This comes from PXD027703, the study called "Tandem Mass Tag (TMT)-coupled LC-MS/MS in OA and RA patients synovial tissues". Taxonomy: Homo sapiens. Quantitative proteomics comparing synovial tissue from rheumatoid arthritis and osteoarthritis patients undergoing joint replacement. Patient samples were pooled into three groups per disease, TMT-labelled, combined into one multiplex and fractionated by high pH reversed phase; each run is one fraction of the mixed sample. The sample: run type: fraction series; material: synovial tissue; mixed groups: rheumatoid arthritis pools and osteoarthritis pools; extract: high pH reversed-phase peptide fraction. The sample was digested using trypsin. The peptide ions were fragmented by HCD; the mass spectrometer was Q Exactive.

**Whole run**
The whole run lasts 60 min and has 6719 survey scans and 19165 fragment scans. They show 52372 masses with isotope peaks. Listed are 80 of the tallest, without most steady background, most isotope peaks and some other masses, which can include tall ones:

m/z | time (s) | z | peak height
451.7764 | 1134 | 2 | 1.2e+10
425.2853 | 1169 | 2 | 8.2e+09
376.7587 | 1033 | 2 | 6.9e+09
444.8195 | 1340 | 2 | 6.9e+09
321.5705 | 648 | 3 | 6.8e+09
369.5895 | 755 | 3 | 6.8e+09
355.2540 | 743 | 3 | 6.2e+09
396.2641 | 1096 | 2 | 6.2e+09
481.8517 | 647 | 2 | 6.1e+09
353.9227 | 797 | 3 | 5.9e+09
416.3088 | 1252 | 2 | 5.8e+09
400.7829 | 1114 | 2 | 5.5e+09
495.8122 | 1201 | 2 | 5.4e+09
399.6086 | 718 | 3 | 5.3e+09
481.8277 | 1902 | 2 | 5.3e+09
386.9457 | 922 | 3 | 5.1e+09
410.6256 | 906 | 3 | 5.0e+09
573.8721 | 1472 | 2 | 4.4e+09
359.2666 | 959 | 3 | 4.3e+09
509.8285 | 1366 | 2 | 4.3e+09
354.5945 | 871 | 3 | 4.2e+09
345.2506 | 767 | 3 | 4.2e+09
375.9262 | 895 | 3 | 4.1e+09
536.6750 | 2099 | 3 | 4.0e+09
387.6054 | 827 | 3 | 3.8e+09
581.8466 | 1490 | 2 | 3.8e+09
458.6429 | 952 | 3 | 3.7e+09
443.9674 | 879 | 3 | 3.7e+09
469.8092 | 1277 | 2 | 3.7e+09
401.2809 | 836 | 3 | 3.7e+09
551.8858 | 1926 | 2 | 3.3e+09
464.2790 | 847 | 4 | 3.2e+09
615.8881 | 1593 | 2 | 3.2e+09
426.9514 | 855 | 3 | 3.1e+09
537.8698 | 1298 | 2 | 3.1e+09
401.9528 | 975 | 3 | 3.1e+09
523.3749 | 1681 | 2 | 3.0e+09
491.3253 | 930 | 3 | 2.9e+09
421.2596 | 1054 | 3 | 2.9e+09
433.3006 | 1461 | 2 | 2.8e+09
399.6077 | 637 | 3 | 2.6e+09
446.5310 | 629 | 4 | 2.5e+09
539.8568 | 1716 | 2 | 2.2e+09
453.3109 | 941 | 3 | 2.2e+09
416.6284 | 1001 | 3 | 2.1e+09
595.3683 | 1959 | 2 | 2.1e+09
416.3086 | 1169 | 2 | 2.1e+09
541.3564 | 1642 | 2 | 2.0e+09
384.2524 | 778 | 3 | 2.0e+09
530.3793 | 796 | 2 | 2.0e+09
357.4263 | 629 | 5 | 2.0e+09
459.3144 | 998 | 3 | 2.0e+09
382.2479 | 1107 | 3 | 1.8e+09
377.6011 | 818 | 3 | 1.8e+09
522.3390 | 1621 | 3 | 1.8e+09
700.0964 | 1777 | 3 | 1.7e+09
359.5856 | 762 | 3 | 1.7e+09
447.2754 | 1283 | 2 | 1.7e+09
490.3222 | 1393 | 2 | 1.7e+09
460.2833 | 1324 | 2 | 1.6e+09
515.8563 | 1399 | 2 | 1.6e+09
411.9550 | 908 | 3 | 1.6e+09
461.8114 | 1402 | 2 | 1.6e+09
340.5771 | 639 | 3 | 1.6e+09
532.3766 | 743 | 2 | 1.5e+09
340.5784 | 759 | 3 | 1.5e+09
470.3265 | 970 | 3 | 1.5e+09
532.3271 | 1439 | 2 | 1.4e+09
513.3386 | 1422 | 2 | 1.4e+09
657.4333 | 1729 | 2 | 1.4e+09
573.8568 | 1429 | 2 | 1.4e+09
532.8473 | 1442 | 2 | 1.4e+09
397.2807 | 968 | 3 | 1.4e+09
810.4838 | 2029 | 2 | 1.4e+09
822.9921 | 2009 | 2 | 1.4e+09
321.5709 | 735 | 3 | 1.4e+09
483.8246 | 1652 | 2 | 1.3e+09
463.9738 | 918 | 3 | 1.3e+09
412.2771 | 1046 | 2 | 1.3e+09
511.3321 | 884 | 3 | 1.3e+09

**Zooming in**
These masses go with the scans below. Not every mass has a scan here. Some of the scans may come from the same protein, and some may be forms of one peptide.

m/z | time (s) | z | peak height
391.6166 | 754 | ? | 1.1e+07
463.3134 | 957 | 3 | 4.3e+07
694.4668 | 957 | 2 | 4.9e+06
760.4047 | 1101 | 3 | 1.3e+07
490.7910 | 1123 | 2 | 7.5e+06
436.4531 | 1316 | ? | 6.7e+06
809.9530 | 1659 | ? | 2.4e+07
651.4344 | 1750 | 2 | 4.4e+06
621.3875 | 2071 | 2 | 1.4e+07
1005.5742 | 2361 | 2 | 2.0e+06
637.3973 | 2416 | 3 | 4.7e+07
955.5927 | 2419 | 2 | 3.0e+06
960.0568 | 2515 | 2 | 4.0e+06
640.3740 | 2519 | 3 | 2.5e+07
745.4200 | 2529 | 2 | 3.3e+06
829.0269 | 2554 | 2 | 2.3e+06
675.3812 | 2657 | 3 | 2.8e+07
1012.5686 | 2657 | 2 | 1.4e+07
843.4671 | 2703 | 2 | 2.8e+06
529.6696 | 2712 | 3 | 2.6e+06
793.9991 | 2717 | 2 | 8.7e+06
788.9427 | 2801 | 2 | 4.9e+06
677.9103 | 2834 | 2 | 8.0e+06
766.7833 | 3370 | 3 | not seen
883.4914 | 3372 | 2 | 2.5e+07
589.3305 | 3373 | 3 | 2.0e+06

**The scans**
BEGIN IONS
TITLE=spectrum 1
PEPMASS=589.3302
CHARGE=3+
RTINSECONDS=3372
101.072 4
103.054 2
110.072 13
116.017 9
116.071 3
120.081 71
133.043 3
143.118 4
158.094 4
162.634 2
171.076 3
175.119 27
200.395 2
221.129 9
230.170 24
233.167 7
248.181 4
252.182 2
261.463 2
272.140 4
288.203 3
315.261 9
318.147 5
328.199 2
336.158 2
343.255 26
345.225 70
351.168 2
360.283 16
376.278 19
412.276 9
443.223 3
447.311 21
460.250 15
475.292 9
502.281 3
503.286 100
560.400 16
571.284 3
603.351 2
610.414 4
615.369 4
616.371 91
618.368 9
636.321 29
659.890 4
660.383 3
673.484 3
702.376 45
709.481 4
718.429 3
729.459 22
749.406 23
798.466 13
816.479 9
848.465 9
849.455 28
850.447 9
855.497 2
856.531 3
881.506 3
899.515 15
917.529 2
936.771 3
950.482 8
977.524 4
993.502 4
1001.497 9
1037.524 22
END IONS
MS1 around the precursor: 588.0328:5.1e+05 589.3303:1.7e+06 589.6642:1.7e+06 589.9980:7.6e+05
Suggested sequence: (tmt)-LC(cam)LISTFLEDGIR (confidence 99%)
From: Surfeit locus protein 4 (SURF4, O15260)
Peak identities: 175.119 = y1, 288.203 = y2, 345.225 = y3, 460.250 = y4, 702.376 = y6, 849.455 = y7, 950.482 = y8, 1037.524 = y9, 343.255 = b1, 503.286 = b2, 616.371 = b3, 729.459 = b4, 816.479 = b5, 917.529 = b6, 158.094 = y1-17, 328.199 = y3-17, 443.223 = y4-17, 571.284 = y5-18, 798.466 = b5-18, 899.515 = b6-18, 315.261 = a1, 475.292 = a2, 318.147 = int. STF-18, 336.158 = int. STF, 120.081 = immonium F, 133.043 = immonium C(cam), 230.170 = intact tag

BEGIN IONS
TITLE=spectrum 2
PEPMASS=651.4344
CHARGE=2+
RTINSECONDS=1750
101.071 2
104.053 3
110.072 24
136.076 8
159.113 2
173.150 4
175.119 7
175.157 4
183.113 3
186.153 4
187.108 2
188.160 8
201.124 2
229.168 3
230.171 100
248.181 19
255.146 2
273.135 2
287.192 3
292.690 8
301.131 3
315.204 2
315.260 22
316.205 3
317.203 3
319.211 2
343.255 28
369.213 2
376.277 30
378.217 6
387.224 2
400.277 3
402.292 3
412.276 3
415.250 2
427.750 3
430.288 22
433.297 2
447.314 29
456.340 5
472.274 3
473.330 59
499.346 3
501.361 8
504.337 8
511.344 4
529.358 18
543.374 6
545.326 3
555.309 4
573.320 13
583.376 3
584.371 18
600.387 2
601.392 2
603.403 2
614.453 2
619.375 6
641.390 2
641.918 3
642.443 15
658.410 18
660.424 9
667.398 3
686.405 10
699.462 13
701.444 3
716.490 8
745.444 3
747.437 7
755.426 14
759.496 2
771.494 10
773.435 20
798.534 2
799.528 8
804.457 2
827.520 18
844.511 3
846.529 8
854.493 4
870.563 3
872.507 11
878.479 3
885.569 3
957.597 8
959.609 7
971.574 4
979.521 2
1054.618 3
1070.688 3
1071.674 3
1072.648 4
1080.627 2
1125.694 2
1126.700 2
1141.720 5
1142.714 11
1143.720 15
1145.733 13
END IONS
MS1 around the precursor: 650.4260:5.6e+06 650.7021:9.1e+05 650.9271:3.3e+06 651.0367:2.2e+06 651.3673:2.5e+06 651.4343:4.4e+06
Suggested sequence: (tmt)-IISVGVQK(tmt) (confidence 99%)
From: Collagen alpha-5(VI) chain (COL6A5, A8TX70) (or a close relative)
Peak identities: 376.277 = y1, 504.337 = y2, 603.403 = y3, 660.424 = y4, 759.496 = y5, 846.529 = y6, 959.609 = y7, 343.255 = b1, 456.340 = b2, 543.374 = b3, 642.443 = b4, 699.462 = b5, 798.534 = b6, 415.250 = y6-17^2+, 315.260 = a1, 101.071 = immonium Q, 230.171 = intact tag

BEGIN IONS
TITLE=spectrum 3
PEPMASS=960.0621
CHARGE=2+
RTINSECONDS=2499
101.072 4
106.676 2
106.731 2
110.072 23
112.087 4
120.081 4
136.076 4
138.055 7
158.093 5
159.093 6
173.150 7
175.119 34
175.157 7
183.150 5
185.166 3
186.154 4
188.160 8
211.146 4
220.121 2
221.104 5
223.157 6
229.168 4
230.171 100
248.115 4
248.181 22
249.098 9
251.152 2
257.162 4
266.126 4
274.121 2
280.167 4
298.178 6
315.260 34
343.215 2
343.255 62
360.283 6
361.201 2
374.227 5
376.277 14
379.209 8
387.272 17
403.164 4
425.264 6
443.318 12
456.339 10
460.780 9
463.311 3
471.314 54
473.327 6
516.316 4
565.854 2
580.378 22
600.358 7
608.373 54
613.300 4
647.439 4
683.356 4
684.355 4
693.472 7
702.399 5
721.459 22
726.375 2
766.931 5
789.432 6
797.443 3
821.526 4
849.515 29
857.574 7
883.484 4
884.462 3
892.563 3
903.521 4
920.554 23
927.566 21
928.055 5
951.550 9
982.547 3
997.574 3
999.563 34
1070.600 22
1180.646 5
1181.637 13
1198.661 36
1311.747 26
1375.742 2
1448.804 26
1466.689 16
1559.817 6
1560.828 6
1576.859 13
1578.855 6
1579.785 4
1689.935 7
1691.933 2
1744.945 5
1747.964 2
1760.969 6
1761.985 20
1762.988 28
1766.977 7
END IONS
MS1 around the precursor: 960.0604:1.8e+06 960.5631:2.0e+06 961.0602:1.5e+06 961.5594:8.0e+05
Suggested sequence: (tmt)-LQHIQAPLSWELVR (confidence 99%)
From: Thiol S-methyltransferase TMT1A (TMT1A, Q9H8H3)
Peak identities: 175.119 = y1, 387.272 = y3, 516.316 = y4, 702.399 = y5, 789.432 = y6, 999.563 = y8, 1070.600 = y9, 1198.661 = y10, 1311.747 = y11, 1448.804 = y12, 1576.859 = y13, 343.255 = b1, 471.314 = b2, 608.373 = b3, 721.459 = b4, 849.515 = b5, 920.554 = b6, 565.854 = b8^2+, 766.931 = b11^2+, 158.093 = y1-17, 257.162 = y2-17, 982.547 = y8-17, 1180.646 = y10-18, 1181.637 = y10-17, 903.521 = b6-17, 600.358 = b9-18^2+, 315.260 = a1, 443.318 = a2, 580.378 = a3, 821.526 = a5, 892.563 = a6, 951.550 = p-17^2+, 183.150 = int. PL-28, 211.146 = int. PL, 223.157 = int. HI-28, 251.152 = int. HI, 266.126 = int. QH, 274.121 = int. SW, 280.167 = int. PLS-18, 298.178 = int. PLS, 379.209 = int. QHI, 403.164 = int. SWE, 613.300 = int. PLSWE, 101.072 = immonium Q, 110.072 = immonium H, 112.087 = immonium R-17, 159.093 = immonium W, 230.171 = intact tag

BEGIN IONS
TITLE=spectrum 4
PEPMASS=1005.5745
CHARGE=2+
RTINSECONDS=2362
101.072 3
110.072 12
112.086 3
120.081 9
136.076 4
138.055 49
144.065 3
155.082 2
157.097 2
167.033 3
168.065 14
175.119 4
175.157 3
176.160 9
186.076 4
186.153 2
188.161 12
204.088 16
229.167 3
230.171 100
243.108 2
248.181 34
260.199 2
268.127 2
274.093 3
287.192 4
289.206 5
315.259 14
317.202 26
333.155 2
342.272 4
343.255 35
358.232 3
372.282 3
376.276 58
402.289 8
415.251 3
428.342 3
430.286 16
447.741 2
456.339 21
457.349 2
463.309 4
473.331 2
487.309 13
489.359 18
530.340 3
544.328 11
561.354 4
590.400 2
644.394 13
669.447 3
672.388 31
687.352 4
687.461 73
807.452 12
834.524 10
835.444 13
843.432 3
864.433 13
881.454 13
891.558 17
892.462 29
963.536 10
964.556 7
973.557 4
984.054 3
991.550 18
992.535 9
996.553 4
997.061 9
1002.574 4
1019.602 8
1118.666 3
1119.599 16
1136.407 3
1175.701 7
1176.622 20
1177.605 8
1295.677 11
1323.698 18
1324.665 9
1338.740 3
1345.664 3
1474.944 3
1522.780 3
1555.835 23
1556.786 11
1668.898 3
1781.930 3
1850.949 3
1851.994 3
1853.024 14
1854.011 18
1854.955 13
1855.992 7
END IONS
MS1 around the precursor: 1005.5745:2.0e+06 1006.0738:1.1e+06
Suggested sequence: (tmt)-SLGGQYGVQGFPTIK(tmt) (confidence 99%)
From: Protein disulfide-isomerase A6 (PDIA6, Q15084)
Peak identities: 376.276 = y1, 489.359 = y2, 590.400 = y3, 687.461 = y4, 834.524 = y5, 891.558 = y6, 1019.602 = y7, 1118.666 = y8, 1175.701 = y9, 1338.740 = y10, 317.202 = b1, 430.286 = b2, 487.309 = b3, 544.328 = b4, 672.388 = b5, 835.444 = b6, 892.462 = b7, 991.550 = b8, 1119.599 = b9, 1176.622 = b10, 1323.698 = b11, 669.447 = y4-18, 1002.574 = y7-17, 289.206 = a1, 402.289 = a2, 644.394 = a5, 807.452 = a6, 996.553 = p-18^2+, 997.061 = p-17^2+, 157.097 = int. GV, 243.108 = int. GGQ, 333.155 = int. QGF, 101.072 = immonium Q, 120.081 = immonium F, 136.076 = immonium Y, 230.171 = intact tag

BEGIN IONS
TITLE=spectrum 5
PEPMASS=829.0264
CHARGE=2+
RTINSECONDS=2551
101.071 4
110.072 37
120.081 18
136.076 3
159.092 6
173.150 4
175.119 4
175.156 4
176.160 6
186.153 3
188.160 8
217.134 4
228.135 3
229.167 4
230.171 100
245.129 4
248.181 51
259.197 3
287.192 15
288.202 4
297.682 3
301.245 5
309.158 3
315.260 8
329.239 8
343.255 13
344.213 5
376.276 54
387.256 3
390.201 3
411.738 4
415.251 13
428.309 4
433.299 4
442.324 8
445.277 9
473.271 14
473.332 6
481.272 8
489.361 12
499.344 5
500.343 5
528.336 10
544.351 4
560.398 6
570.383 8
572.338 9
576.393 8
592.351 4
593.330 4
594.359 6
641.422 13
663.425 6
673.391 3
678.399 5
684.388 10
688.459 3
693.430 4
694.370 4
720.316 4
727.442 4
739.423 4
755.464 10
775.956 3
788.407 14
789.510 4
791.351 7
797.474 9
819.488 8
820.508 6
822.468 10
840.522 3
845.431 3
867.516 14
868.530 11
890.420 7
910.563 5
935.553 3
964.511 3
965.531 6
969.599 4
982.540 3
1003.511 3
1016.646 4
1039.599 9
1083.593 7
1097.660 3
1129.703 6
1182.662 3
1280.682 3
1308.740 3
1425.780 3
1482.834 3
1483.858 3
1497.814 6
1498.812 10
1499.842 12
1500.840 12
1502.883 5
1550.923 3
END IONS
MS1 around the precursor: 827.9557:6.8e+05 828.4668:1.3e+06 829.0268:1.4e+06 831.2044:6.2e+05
Suggested sequence: (tmt)-GQILNLTQALK(tmt) (confidence 99%)
From: Phosphatidylinositol 4-kinase type 2-alpha (PI4K2A, Q9BTU6)
Peak identities: 376.276 = y1, 489.361 = y2, 560.398 = y3, 688.459 = y4, 789.510 = y5, 1016.646 = y7, 1129.703 = y8, 287.192 = b1, 415.251 = b2, 528.336 = b3, 641.422 = b4, 755.464 = b5, 969.599 = b7, 1097.660 = b8, 259.197 = a1, 387.256 = a2, 500.343 = a3, 820.508 = p-17^2+, 101.071 = immonium Q, 230.171 = intact tag
Likely interfering peptide: (tmt)-GWVTDGFSSLK(tmt) (2+), giving 473.271 = b2, 572.338 = b3, 576.393 = y3, 663.425 = y4, 673.391 = b4, 867.516 = y6, 982.540 = y7, 1083.593 = y8, 1182.662 = y9

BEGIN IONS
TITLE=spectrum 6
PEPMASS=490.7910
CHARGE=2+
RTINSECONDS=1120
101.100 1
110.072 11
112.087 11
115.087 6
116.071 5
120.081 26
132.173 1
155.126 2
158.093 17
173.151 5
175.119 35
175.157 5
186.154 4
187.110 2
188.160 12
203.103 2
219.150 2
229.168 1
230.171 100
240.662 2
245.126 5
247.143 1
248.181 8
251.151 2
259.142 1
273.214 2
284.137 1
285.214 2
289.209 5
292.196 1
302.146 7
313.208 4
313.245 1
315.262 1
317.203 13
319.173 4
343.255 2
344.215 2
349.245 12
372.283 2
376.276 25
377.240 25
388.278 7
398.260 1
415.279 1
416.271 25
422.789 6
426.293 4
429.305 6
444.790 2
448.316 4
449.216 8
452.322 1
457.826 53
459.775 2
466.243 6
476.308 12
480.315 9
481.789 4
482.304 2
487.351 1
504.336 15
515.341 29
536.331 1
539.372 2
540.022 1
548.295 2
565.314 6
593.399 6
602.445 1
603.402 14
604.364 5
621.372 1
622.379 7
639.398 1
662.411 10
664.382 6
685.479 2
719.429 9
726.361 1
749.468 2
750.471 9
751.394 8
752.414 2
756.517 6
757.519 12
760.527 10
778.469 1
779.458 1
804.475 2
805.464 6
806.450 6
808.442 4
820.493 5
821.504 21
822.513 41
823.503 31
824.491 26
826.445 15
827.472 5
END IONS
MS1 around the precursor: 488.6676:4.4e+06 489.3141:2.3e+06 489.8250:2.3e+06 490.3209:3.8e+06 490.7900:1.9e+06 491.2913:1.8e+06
Suggested sequence: (tmt)-SVVFGSR (confidence 99%)
From: Metalloreductase STEAP4 (STEAP4, Q687X5)
Peak identities: 175.119 = y1, 319.173 = y3, 466.243 = y4, 565.314 = y5, 664.382 = y6, 317.203 = b1, 416.271 = b2, 515.341 = b3, 662.411 = b4, 719.429 = b5, 158.093 = y1-17, 245.126 = y2-17, 302.146 = y3-17, 449.216 = y4-17, 398.260 = b2-18, 289.209 = a1, 388.278 = a2, 487.351 = a3, 481.789 = p-18^2+, 112.087 = immonium R-17, 120.081 = immonium F, 230.171 = intact tag

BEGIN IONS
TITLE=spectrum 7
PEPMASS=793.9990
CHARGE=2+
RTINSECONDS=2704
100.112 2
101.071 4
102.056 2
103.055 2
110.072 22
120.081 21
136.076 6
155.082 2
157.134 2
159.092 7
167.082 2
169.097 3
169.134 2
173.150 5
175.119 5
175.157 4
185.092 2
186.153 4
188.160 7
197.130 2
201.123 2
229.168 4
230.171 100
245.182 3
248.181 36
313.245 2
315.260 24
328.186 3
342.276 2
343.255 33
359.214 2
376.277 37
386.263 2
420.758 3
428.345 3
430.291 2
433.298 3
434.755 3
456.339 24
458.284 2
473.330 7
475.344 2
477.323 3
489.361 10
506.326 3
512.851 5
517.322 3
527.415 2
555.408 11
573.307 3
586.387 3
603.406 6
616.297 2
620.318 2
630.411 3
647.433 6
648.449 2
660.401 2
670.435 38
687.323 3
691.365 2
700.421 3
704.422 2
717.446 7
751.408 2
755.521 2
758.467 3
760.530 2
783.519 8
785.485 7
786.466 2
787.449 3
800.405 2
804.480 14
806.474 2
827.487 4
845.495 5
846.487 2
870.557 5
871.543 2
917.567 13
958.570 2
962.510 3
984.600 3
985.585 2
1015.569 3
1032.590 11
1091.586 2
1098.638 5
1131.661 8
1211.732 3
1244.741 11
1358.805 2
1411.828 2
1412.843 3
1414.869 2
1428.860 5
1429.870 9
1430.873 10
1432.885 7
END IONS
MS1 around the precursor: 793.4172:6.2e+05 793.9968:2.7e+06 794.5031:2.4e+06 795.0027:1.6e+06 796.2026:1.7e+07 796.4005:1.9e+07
Suggested sequence: (tmt)-ILVDISNNLK(tmt) (confidence 99%)
From: Metalloreductase STEAP4 (STEAP4, Q687X5)
Peak identities: 376.277 = y1, 489.361 = y2, 603.406 = y3, 717.446 = y4, 804.480 = y5, 917.567 = y6, 1032.590 = y7, 1131.661 = y8, 1244.741 = y9, 343.255 = b1, 456.339 = b2, 555.408 = b3, 670.435 = b4, 783.519 = b5, 870.557 = b6, 984.600 = b7, 1098.638 = b8, 1211.732 = b9, 700.421 = y4-17, 786.466 = y5-18, 787.449 = y5-17, 1015.569 = y7-17, 315.260 = a1, 428.345 = a2, 527.415 = a3, 755.521 = a5, 785.485 = p-17^2+, 201.123 = int. IS, 328.186 = int. LVD, 230.171 = intact tag

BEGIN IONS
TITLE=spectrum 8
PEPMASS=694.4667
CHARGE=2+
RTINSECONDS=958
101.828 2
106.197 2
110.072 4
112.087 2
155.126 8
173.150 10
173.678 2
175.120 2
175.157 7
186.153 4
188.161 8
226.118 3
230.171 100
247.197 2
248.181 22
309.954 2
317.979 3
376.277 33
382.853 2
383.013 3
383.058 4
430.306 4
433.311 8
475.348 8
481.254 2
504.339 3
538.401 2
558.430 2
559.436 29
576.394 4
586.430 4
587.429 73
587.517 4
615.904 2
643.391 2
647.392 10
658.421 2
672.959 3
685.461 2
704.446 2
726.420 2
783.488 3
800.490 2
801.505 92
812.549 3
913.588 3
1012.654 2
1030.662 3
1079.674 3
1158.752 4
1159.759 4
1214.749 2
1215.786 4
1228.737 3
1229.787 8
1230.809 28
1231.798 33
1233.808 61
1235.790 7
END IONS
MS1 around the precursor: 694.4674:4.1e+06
Suggested sequence: (tmt)-K(tmt)PGATVK(tmt) (confidence 95%)
From: Immunoglobulin heavy variable 1-69-2 (IGHV1-69-2, A0A0G2JMI3)
Peak identities: 376.277 = y1, 475.348 = y2, 576.394 = y3, 704.446 = y5, 801.505 = y6, 587.429 = b1, 812.549 = b4, 913.588 = b5, 1012.654 = b6, 783.488 = y6-18, 559.436 = a1, 685.461 = p-18^2+, 226.118 = int. PGA, 230.171 = intact tag

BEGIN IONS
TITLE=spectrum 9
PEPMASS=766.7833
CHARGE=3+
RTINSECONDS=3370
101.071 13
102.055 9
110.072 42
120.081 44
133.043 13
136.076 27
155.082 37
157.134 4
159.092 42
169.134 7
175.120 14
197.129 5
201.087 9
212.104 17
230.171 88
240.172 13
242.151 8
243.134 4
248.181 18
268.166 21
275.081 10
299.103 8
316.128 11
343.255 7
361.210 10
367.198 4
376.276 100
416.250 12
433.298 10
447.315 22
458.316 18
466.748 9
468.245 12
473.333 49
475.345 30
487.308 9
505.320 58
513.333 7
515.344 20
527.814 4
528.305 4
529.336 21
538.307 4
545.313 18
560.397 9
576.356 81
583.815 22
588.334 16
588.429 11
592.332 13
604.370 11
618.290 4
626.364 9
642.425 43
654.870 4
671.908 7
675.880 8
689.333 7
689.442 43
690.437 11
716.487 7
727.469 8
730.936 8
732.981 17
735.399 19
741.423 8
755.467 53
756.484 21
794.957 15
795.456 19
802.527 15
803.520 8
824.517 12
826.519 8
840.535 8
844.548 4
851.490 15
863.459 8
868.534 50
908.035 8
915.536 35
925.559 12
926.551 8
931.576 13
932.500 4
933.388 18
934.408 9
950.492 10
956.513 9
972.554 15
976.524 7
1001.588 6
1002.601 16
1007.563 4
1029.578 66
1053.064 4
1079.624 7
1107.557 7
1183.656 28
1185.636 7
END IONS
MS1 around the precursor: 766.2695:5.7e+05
Suggested sequence: (tmt)-WLLLC(cam)NPGLAELIAEK(tmt) (confidence 99%)
From: Glycogen phosphorylase, liver form (PYGL, P06737)
Peak identities: 376.276 = y1, 505.320 = y2, 576.356 = y3, 689.442 = y4, 802.527 = y5, 931.576 = y6, 1002.601 = y7, 416.250 = b1, 529.336 = b2, 642.425 = b3, 915.536 = b5, 1029.578 = b6, 1183.656 = b8, 487.308 = y2-18, 1001.588 = a6, 242.151 = int. GLA, 268.166 = int. PGL, 468.245 = int. PGLAE, 102.055 = immonium E, 133.043 = immonium C(cam), 159.092 = immonium W, 230.171 = intact tag

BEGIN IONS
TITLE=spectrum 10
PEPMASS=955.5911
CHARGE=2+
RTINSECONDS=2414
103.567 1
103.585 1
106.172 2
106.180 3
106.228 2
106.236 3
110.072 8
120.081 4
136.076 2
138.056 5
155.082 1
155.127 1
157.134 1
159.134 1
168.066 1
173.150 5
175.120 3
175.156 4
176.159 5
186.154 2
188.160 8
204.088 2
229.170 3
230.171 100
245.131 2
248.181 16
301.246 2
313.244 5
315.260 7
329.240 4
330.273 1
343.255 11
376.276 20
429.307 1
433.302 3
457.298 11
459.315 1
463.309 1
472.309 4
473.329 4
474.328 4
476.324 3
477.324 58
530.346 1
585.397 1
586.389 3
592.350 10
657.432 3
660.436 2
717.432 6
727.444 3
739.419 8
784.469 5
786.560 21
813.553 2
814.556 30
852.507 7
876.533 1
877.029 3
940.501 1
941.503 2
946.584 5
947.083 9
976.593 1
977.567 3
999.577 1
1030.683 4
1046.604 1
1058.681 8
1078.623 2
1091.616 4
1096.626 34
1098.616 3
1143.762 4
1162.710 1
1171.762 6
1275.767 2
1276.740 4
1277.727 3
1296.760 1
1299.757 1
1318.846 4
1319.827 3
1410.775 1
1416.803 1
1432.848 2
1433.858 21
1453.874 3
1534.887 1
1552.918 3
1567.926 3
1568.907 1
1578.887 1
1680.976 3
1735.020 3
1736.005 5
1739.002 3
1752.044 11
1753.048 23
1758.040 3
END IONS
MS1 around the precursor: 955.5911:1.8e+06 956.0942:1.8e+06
Suggested sequence: (tmt)-LNK(tmt)PFLFDTK(tmt) (confidence 99%)
From: Calnexin (CANX, P27824)
Peak identities: 376.276 = y1, 477.324 = y2, 592.350 = y3, 739.419 = y4, 852.507 = y5, 999.577 = y6, 1096.626 = y7, 1453.874 = y8, 727.444 = y8^2+, 1567.926 = y9, 784.469 = y9^2+, 343.255 = b1, 457.298 = b2, 814.556 = b3, 1058.681 = b5, 1171.762 = b6, 586.389 = b6^2+, 1433.858 = b8, 717.432 = b8^2+, 459.315 = y2-18, 1078.623 = y7-18, 315.260 = a1, 429.307 = a2, 786.560 = a3, 1030.683 = a5, 1143.762 = a6, 946.584 = p-18^2+, 947.083 = p-17^2+, 245.131 = int. PF, 472.309 = int. NK(tmt), 120.081 = immonium F, 230.171 = intact tag

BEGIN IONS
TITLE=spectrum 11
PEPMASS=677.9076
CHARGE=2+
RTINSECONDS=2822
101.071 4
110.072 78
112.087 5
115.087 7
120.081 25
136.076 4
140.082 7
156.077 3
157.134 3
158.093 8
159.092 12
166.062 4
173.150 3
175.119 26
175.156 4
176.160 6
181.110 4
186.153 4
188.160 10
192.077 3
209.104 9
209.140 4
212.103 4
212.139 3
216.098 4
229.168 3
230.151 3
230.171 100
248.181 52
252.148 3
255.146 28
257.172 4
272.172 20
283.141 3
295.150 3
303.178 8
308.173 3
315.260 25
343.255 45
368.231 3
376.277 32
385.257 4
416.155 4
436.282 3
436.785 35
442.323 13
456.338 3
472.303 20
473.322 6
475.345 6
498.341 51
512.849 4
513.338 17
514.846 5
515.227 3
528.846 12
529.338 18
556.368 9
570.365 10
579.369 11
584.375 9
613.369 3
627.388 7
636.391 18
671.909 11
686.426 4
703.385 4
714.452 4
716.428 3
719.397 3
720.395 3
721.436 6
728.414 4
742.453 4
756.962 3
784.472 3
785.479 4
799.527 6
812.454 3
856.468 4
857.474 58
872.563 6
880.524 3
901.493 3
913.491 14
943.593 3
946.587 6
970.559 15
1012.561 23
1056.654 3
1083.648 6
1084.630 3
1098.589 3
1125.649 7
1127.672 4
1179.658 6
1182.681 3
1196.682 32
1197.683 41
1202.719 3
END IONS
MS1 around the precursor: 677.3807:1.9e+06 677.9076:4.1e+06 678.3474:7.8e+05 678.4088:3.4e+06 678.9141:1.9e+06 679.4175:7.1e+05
Suggested sequence: (tmt)-IVGGWDLLPR (confidence 99%)
From: L-amino-acid oxidase (IL4I1, Q96RQ9)
Peak identities: 175.119 = y1, 272.172 = y2, 385.257 = y3, 498.341 = y4, 613.369 = y5, 856.468 = y7, 913.491 = y8, 1012.561 = y9, 343.255 = b1, 442.323 = b2, 556.368 = b4, 742.453 = b5, 857.474 = b6, 970.559 = b7, 1083.648 = b8, 158.093 = y1-17, 255.146 = y2-17, 368.231 = y3-17, 315.260 = a1, 714.452 = a5, 416.155 = int. GGWD, 112.087 = immonium R-17, 159.092 = immonium W, 230.171 = intact tag

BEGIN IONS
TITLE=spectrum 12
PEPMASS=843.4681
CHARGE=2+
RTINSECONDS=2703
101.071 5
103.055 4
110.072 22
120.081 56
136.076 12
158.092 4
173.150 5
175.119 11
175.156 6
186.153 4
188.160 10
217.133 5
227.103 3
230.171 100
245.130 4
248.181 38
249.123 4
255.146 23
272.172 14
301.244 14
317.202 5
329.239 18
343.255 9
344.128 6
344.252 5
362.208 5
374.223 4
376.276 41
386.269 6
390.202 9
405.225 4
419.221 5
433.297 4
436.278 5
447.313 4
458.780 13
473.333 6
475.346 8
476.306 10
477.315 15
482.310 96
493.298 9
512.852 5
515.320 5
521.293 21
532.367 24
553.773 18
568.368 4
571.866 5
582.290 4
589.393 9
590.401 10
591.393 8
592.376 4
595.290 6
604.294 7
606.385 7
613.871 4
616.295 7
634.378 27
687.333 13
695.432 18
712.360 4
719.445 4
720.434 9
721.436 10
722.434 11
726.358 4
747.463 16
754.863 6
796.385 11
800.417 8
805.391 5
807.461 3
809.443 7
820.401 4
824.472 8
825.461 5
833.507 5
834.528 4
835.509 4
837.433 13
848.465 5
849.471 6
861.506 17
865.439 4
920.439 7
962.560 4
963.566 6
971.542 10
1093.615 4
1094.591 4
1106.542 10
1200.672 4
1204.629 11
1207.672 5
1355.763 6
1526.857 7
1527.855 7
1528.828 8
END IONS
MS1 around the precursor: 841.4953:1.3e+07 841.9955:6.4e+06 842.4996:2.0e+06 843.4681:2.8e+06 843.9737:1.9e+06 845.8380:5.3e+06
Suggested sequence: (tmt)-SGFLINPMDPIPR (confidence 99%)
From: Nesprin-3 (SYNE3, Q6ZMZ3)
Peak identities: 175.119 = y1, 272.172 = y2, 482.310 = y4, 317.202 = b1, 374.223 = b2, 521.293 = b3, 634.378 = b4, 747.463 = b5, 861.506 = b6, 1204.629 = b9, 158.092 = y1-17, 255.146 = y2-17, 493.298 = a3, 606.385 = a4, 833.507 = a6, 344.128 = int. PMD, 120.081 = immonium F, 230.171 = intact tag

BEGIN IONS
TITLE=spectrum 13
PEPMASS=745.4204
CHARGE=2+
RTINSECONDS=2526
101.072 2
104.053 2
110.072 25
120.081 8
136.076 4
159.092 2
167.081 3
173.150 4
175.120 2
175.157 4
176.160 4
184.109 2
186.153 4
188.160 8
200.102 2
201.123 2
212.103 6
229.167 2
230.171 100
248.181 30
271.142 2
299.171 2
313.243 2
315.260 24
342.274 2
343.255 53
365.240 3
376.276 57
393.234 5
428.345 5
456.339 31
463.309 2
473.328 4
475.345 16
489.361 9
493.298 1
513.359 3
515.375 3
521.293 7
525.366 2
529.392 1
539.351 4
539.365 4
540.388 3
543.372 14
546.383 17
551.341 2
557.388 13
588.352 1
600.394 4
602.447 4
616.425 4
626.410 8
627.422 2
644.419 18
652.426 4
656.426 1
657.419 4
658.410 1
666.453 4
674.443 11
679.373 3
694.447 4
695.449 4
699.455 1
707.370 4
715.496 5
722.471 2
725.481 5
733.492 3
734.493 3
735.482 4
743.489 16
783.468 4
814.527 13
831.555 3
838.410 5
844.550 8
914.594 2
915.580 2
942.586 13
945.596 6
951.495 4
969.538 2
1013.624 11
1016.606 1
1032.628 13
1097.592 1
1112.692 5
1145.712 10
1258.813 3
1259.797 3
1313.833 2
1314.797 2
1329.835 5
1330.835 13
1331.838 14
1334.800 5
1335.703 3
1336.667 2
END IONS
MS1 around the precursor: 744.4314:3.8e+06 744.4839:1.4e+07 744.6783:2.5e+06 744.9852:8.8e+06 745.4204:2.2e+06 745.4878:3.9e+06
Suggested sequence: (tmt)-YQWMLYK(tmt) (confidence 90%)
From: Nesprin-3 (SYNE3, Q6ZMZ3)
Peak identities: 376.276 = y1, 652.426 = y3, 783.468 = y4, 969.538 = y5, 1097.592 = y6, 393.234 = b1, 521.293 = b2, 707.370 = b3, 838.410 = b4, 951.495 = b5, 365.240 = a1, 493.298 = a2, 679.373 = a3, 101.072 = immonium Q, 104.053 = immonium M, 136.076 = immonium Y, 159.092 = immonium W, 230.171 = intact tag
Likely interfering peptide: (tmt)-LLSTVAQAVK(tmt) (2+), giving 456.339 = b2, 475.345 = y2, 543.372 = b3, 546.383 = y3, 644.419 = b4, 674.443 = y4, 743.489 = b5, 814.527 = b6, 844.550 = y6, 942.586 = b7, 945.596 = y7, 1013.624 = b8, 1032.628 = y8, 1112.692 = b9, 1145.712 = y9

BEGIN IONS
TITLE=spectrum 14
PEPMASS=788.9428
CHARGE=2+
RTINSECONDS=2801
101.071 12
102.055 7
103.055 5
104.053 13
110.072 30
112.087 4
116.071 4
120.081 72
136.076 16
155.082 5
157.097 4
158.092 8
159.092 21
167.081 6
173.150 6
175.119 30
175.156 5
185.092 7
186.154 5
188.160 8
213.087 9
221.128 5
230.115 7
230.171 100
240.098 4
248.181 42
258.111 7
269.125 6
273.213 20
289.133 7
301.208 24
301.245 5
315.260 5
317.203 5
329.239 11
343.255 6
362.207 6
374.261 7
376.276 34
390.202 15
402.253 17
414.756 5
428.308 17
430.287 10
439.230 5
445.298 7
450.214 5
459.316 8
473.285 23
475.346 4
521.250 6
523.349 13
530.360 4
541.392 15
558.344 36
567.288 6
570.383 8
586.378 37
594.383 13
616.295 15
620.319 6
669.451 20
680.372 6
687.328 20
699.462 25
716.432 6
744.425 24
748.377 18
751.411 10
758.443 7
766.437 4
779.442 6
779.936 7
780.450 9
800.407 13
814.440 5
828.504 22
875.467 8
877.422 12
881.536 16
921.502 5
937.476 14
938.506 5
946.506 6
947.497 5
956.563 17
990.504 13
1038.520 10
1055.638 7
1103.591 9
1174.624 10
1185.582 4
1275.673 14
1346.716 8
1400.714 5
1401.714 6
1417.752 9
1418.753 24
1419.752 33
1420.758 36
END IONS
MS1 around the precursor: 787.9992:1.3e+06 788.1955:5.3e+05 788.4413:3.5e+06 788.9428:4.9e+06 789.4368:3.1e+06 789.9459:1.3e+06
Suggested sequence: (tmt)-ATALLEQVAGSMR via the M+1 peak (confidence 99%)
From: Nesprin-3 (SYNE3, Q6ZMZ3)
Peak identities: 175.119 = y1, 450.214 = y4, 521.250 = y5, 620.319 = y6, 748.377 = y7, 877.422 = y8, 990.504 = y9, 1103.591 = y10, 1174.624 = y11, 1275.673 = y12, 301.208 = b1, 402.253 = b2, 586.378 = b4, 699.462 = b5, 828.504 = b6, 956.563 = b7, 1055.638 = b8, 158.092 = y1-17, 289.133 = y2-17, 273.213 = a1, 374.261 = a2, 445.298 = a3, 779.442 = p-18^2+, 101.071 = immonium Q, 102.055 = immonium E, 104.053 = immonium M, 112.087 = immonium R-17, 230.171 = intact tag

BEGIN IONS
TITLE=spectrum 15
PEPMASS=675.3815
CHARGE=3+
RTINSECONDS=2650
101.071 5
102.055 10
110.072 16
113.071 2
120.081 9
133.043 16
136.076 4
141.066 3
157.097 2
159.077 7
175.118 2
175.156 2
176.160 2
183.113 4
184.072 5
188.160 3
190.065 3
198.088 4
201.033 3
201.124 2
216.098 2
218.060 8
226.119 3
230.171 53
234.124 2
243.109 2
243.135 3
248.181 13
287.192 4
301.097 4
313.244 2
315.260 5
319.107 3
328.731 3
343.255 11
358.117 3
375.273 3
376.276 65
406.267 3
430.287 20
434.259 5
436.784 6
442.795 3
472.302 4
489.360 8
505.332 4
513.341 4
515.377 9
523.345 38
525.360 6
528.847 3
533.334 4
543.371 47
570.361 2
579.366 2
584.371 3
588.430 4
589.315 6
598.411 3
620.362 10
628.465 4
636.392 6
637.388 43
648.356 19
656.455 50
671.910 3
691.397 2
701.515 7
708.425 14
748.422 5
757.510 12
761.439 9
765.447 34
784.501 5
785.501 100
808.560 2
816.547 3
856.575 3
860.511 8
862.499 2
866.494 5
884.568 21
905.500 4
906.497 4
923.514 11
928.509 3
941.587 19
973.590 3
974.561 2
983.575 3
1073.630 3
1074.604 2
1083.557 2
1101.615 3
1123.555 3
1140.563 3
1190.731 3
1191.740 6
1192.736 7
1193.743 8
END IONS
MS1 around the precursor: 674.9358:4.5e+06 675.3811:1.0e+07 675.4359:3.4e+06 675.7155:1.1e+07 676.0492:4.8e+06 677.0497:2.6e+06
Suggested sequence: (tmt)-LSLLEVGC(cam)GTGANFK(tmt) (confidence 99%)
From: Thiol S-methyltransferase TMT1A (TMT1A, Q9H8H3)
Peak identities: 376.276 = y1, 523.345 = y2, 637.388 = y3, 708.425 = y4, 765.447 = y5, 866.494 = y6, 923.514 = y7, 1083.557 = y8, 1140.563 = y9, 343.255 = b1, 430.287 = b2, 543.371 = b3, 656.455 = b4, 785.501 = b5, 884.568 = b6, 941.587 = b7, 1101.615 = b8, 505.332 = y2-18, 620.362 = y3-17, 691.397 = y4-17, 748.422 = y5-17, 905.500 = y7-18, 906.497 = y7-17, 525.360 = b3-18, 315.260 = a1, 515.377 = a3, 628.465 = a4, 856.575 = a6, 1073.630 = a8, 141.066 = int. GT-18, 157.097 = int. VG, 159.077 = int. GT, 183.113 = int. SL-18, 190.065 = int. GC(cam)-28, 198.088 = int. GTG-18, 201.124 = int. SL, 216.098 = int. GTG, 218.060 = int. GC(cam), 243.109 = int. GAN, 243.135 = int. LE, 301.097 = int. C(cam)GT-18, 319.107 = int. C(cam)GT, 102.055 = immonium E, 120.081 = immonium F, 133.043 = immonium C(cam), 230.171 = intact tag
Likely interfering peptide: (tmt)-GFVDLVIK(tmt) (2+), giving 434.259 = b2, 489.360 = y2, 588.430 = y3, 648.356 = b4, 701.515 = y4, 761.439 = b5, 860.511 = b6, 973.590 = b7

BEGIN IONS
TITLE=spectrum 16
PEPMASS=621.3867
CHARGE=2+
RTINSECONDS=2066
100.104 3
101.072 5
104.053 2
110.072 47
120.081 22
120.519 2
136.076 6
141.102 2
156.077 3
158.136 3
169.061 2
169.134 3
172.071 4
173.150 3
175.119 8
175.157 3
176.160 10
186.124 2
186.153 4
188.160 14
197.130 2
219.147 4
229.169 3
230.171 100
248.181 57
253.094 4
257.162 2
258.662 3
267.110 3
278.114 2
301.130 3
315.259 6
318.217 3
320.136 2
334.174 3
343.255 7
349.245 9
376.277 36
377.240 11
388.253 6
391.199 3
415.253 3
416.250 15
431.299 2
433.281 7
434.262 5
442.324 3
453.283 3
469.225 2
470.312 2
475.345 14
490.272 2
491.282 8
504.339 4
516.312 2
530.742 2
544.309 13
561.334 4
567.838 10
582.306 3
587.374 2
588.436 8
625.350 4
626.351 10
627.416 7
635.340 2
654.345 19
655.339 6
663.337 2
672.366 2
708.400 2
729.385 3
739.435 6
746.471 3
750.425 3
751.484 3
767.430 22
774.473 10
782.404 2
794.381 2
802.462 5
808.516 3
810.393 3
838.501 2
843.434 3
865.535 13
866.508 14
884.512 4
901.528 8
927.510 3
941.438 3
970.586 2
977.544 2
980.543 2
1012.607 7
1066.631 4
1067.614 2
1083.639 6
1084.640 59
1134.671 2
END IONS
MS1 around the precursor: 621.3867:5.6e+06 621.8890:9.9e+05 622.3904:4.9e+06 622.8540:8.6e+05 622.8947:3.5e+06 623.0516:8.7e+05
Suggested sequence: (tmt)-FGGYLVK(tmt) (confidence 99%)
From: Troponin T, slow skeletal muscle (TNNT1, P13805)
Peak identities: 376.277 = y1, 475.345 = y2, 588.436 = y3, 751.484 = y4, 808.516 = y5, 865.535 = y6, 377.240 = b1, 434.262 = b2, 491.282 = b3, 654.345 = b4, 767.430 = b5, 866.508 = b6, 416.250 = b2-18, 349.245 = a1, 626.351 = a4, 739.435 = a5, 838.501 = a6, 278.114 = int. GGY, 334.174 = int. GYL, 391.199 = int. GGYL, 120.081 = immonium F, 136.076 = immonium Y, 230.171 = intact tag

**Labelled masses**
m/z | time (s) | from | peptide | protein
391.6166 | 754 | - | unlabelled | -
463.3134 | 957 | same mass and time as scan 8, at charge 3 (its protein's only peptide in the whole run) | (tmt)-K(tmt)PGATVK(tmt) | IGHV1-69-2 (rests on one peptide)
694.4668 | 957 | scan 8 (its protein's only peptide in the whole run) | (tmt)-K(tmt)PGATVK(tmt) | IGHV1-69-2 (rests on one peptide)
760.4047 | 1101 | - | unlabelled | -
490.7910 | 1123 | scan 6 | (tmt)-SVVFGSR | STEAP4
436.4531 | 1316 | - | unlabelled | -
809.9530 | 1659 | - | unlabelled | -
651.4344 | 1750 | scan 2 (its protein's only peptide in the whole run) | (tmt)-IISVGVQK(tmt) | COL6A5 (or a close relative) (rests on one peptide)
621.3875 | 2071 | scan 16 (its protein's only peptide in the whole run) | (tmt)-FGGYLVK(tmt) | TNNT1 (rests on one peptide)
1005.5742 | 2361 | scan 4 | (tmt)-SLGGQYGVQGFPTIK(tmt) | PDIA6
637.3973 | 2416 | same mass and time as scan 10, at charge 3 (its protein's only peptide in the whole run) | (tmt)-LNK(tmt)PFLFDTK(tmt) | CANX (rests on one peptide)
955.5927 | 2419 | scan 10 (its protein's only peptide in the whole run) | (tmt)-LNK(tmt)PFLFDTK(tmt) | CANX (rests on one peptide)
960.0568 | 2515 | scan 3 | (tmt)-LQHIQAPLSWELVR | TMT1A
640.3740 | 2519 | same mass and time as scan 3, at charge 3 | (tmt)-LQHIQAPLSWELVR | TMT1A
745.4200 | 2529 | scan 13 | (tmt)-YQWMLYK(tmt) | SYNE3
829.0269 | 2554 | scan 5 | (tmt)-GQILNLTQALK(tmt) | PI4K2A
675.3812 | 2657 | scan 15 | (tmt)-LSLLEVGC(cam)GTGANFK(tmt) | TMT1A
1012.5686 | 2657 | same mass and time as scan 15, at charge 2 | (tmt)-LSLLEVGC(cam)GTGANFK(tmt) | TMT1A
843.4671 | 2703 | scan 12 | (tmt)-SGFLINPMDPIPR | SYNE3
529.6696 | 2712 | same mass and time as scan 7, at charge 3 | (tmt)-ILVDISNNLK(tmt) | STEAP4
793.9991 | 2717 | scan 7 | (tmt)-ILVDISNNLK(tmt) | STEAP4
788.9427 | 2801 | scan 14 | (tmt)-ATALLEQVAGSMR via the M+1 peak | SYNE3
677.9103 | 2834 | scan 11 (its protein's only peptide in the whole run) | (tmt)-IVGGWDLLPR | IL4I1 (rests on one peptide)
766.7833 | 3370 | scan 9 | (tmt)-WLLLC(cam)NPGLAELIAEK(tmt) | PYGL
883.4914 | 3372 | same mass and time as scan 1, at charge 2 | (tmt)-LC(cam)LISTFLEDGIR | SURF4
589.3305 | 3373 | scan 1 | (tmt)-LC(cam)LISTFLEDGIR | SURF4

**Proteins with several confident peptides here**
- Scans 3 and 15: 2 peptides of Thiol S-methyltransferase TMT1A (TMT1A, Q9H8H3). These scans cover residues 72-86 and 222-235 of its 244 residues.
- Scans 6 and 7: 2 peptides of Metalloreductase STEAP4 (STEAP4, Q687X5). These scans cover residues 44-50 and 100-109 of its 459 residues.
- Scans 12, 13 and 14: 3 peptides of Nesprin-3 (SYNE3, Q6ZMZ3). These scans cover residues 515-527, 776-788 and 880-886 of its 975 residues.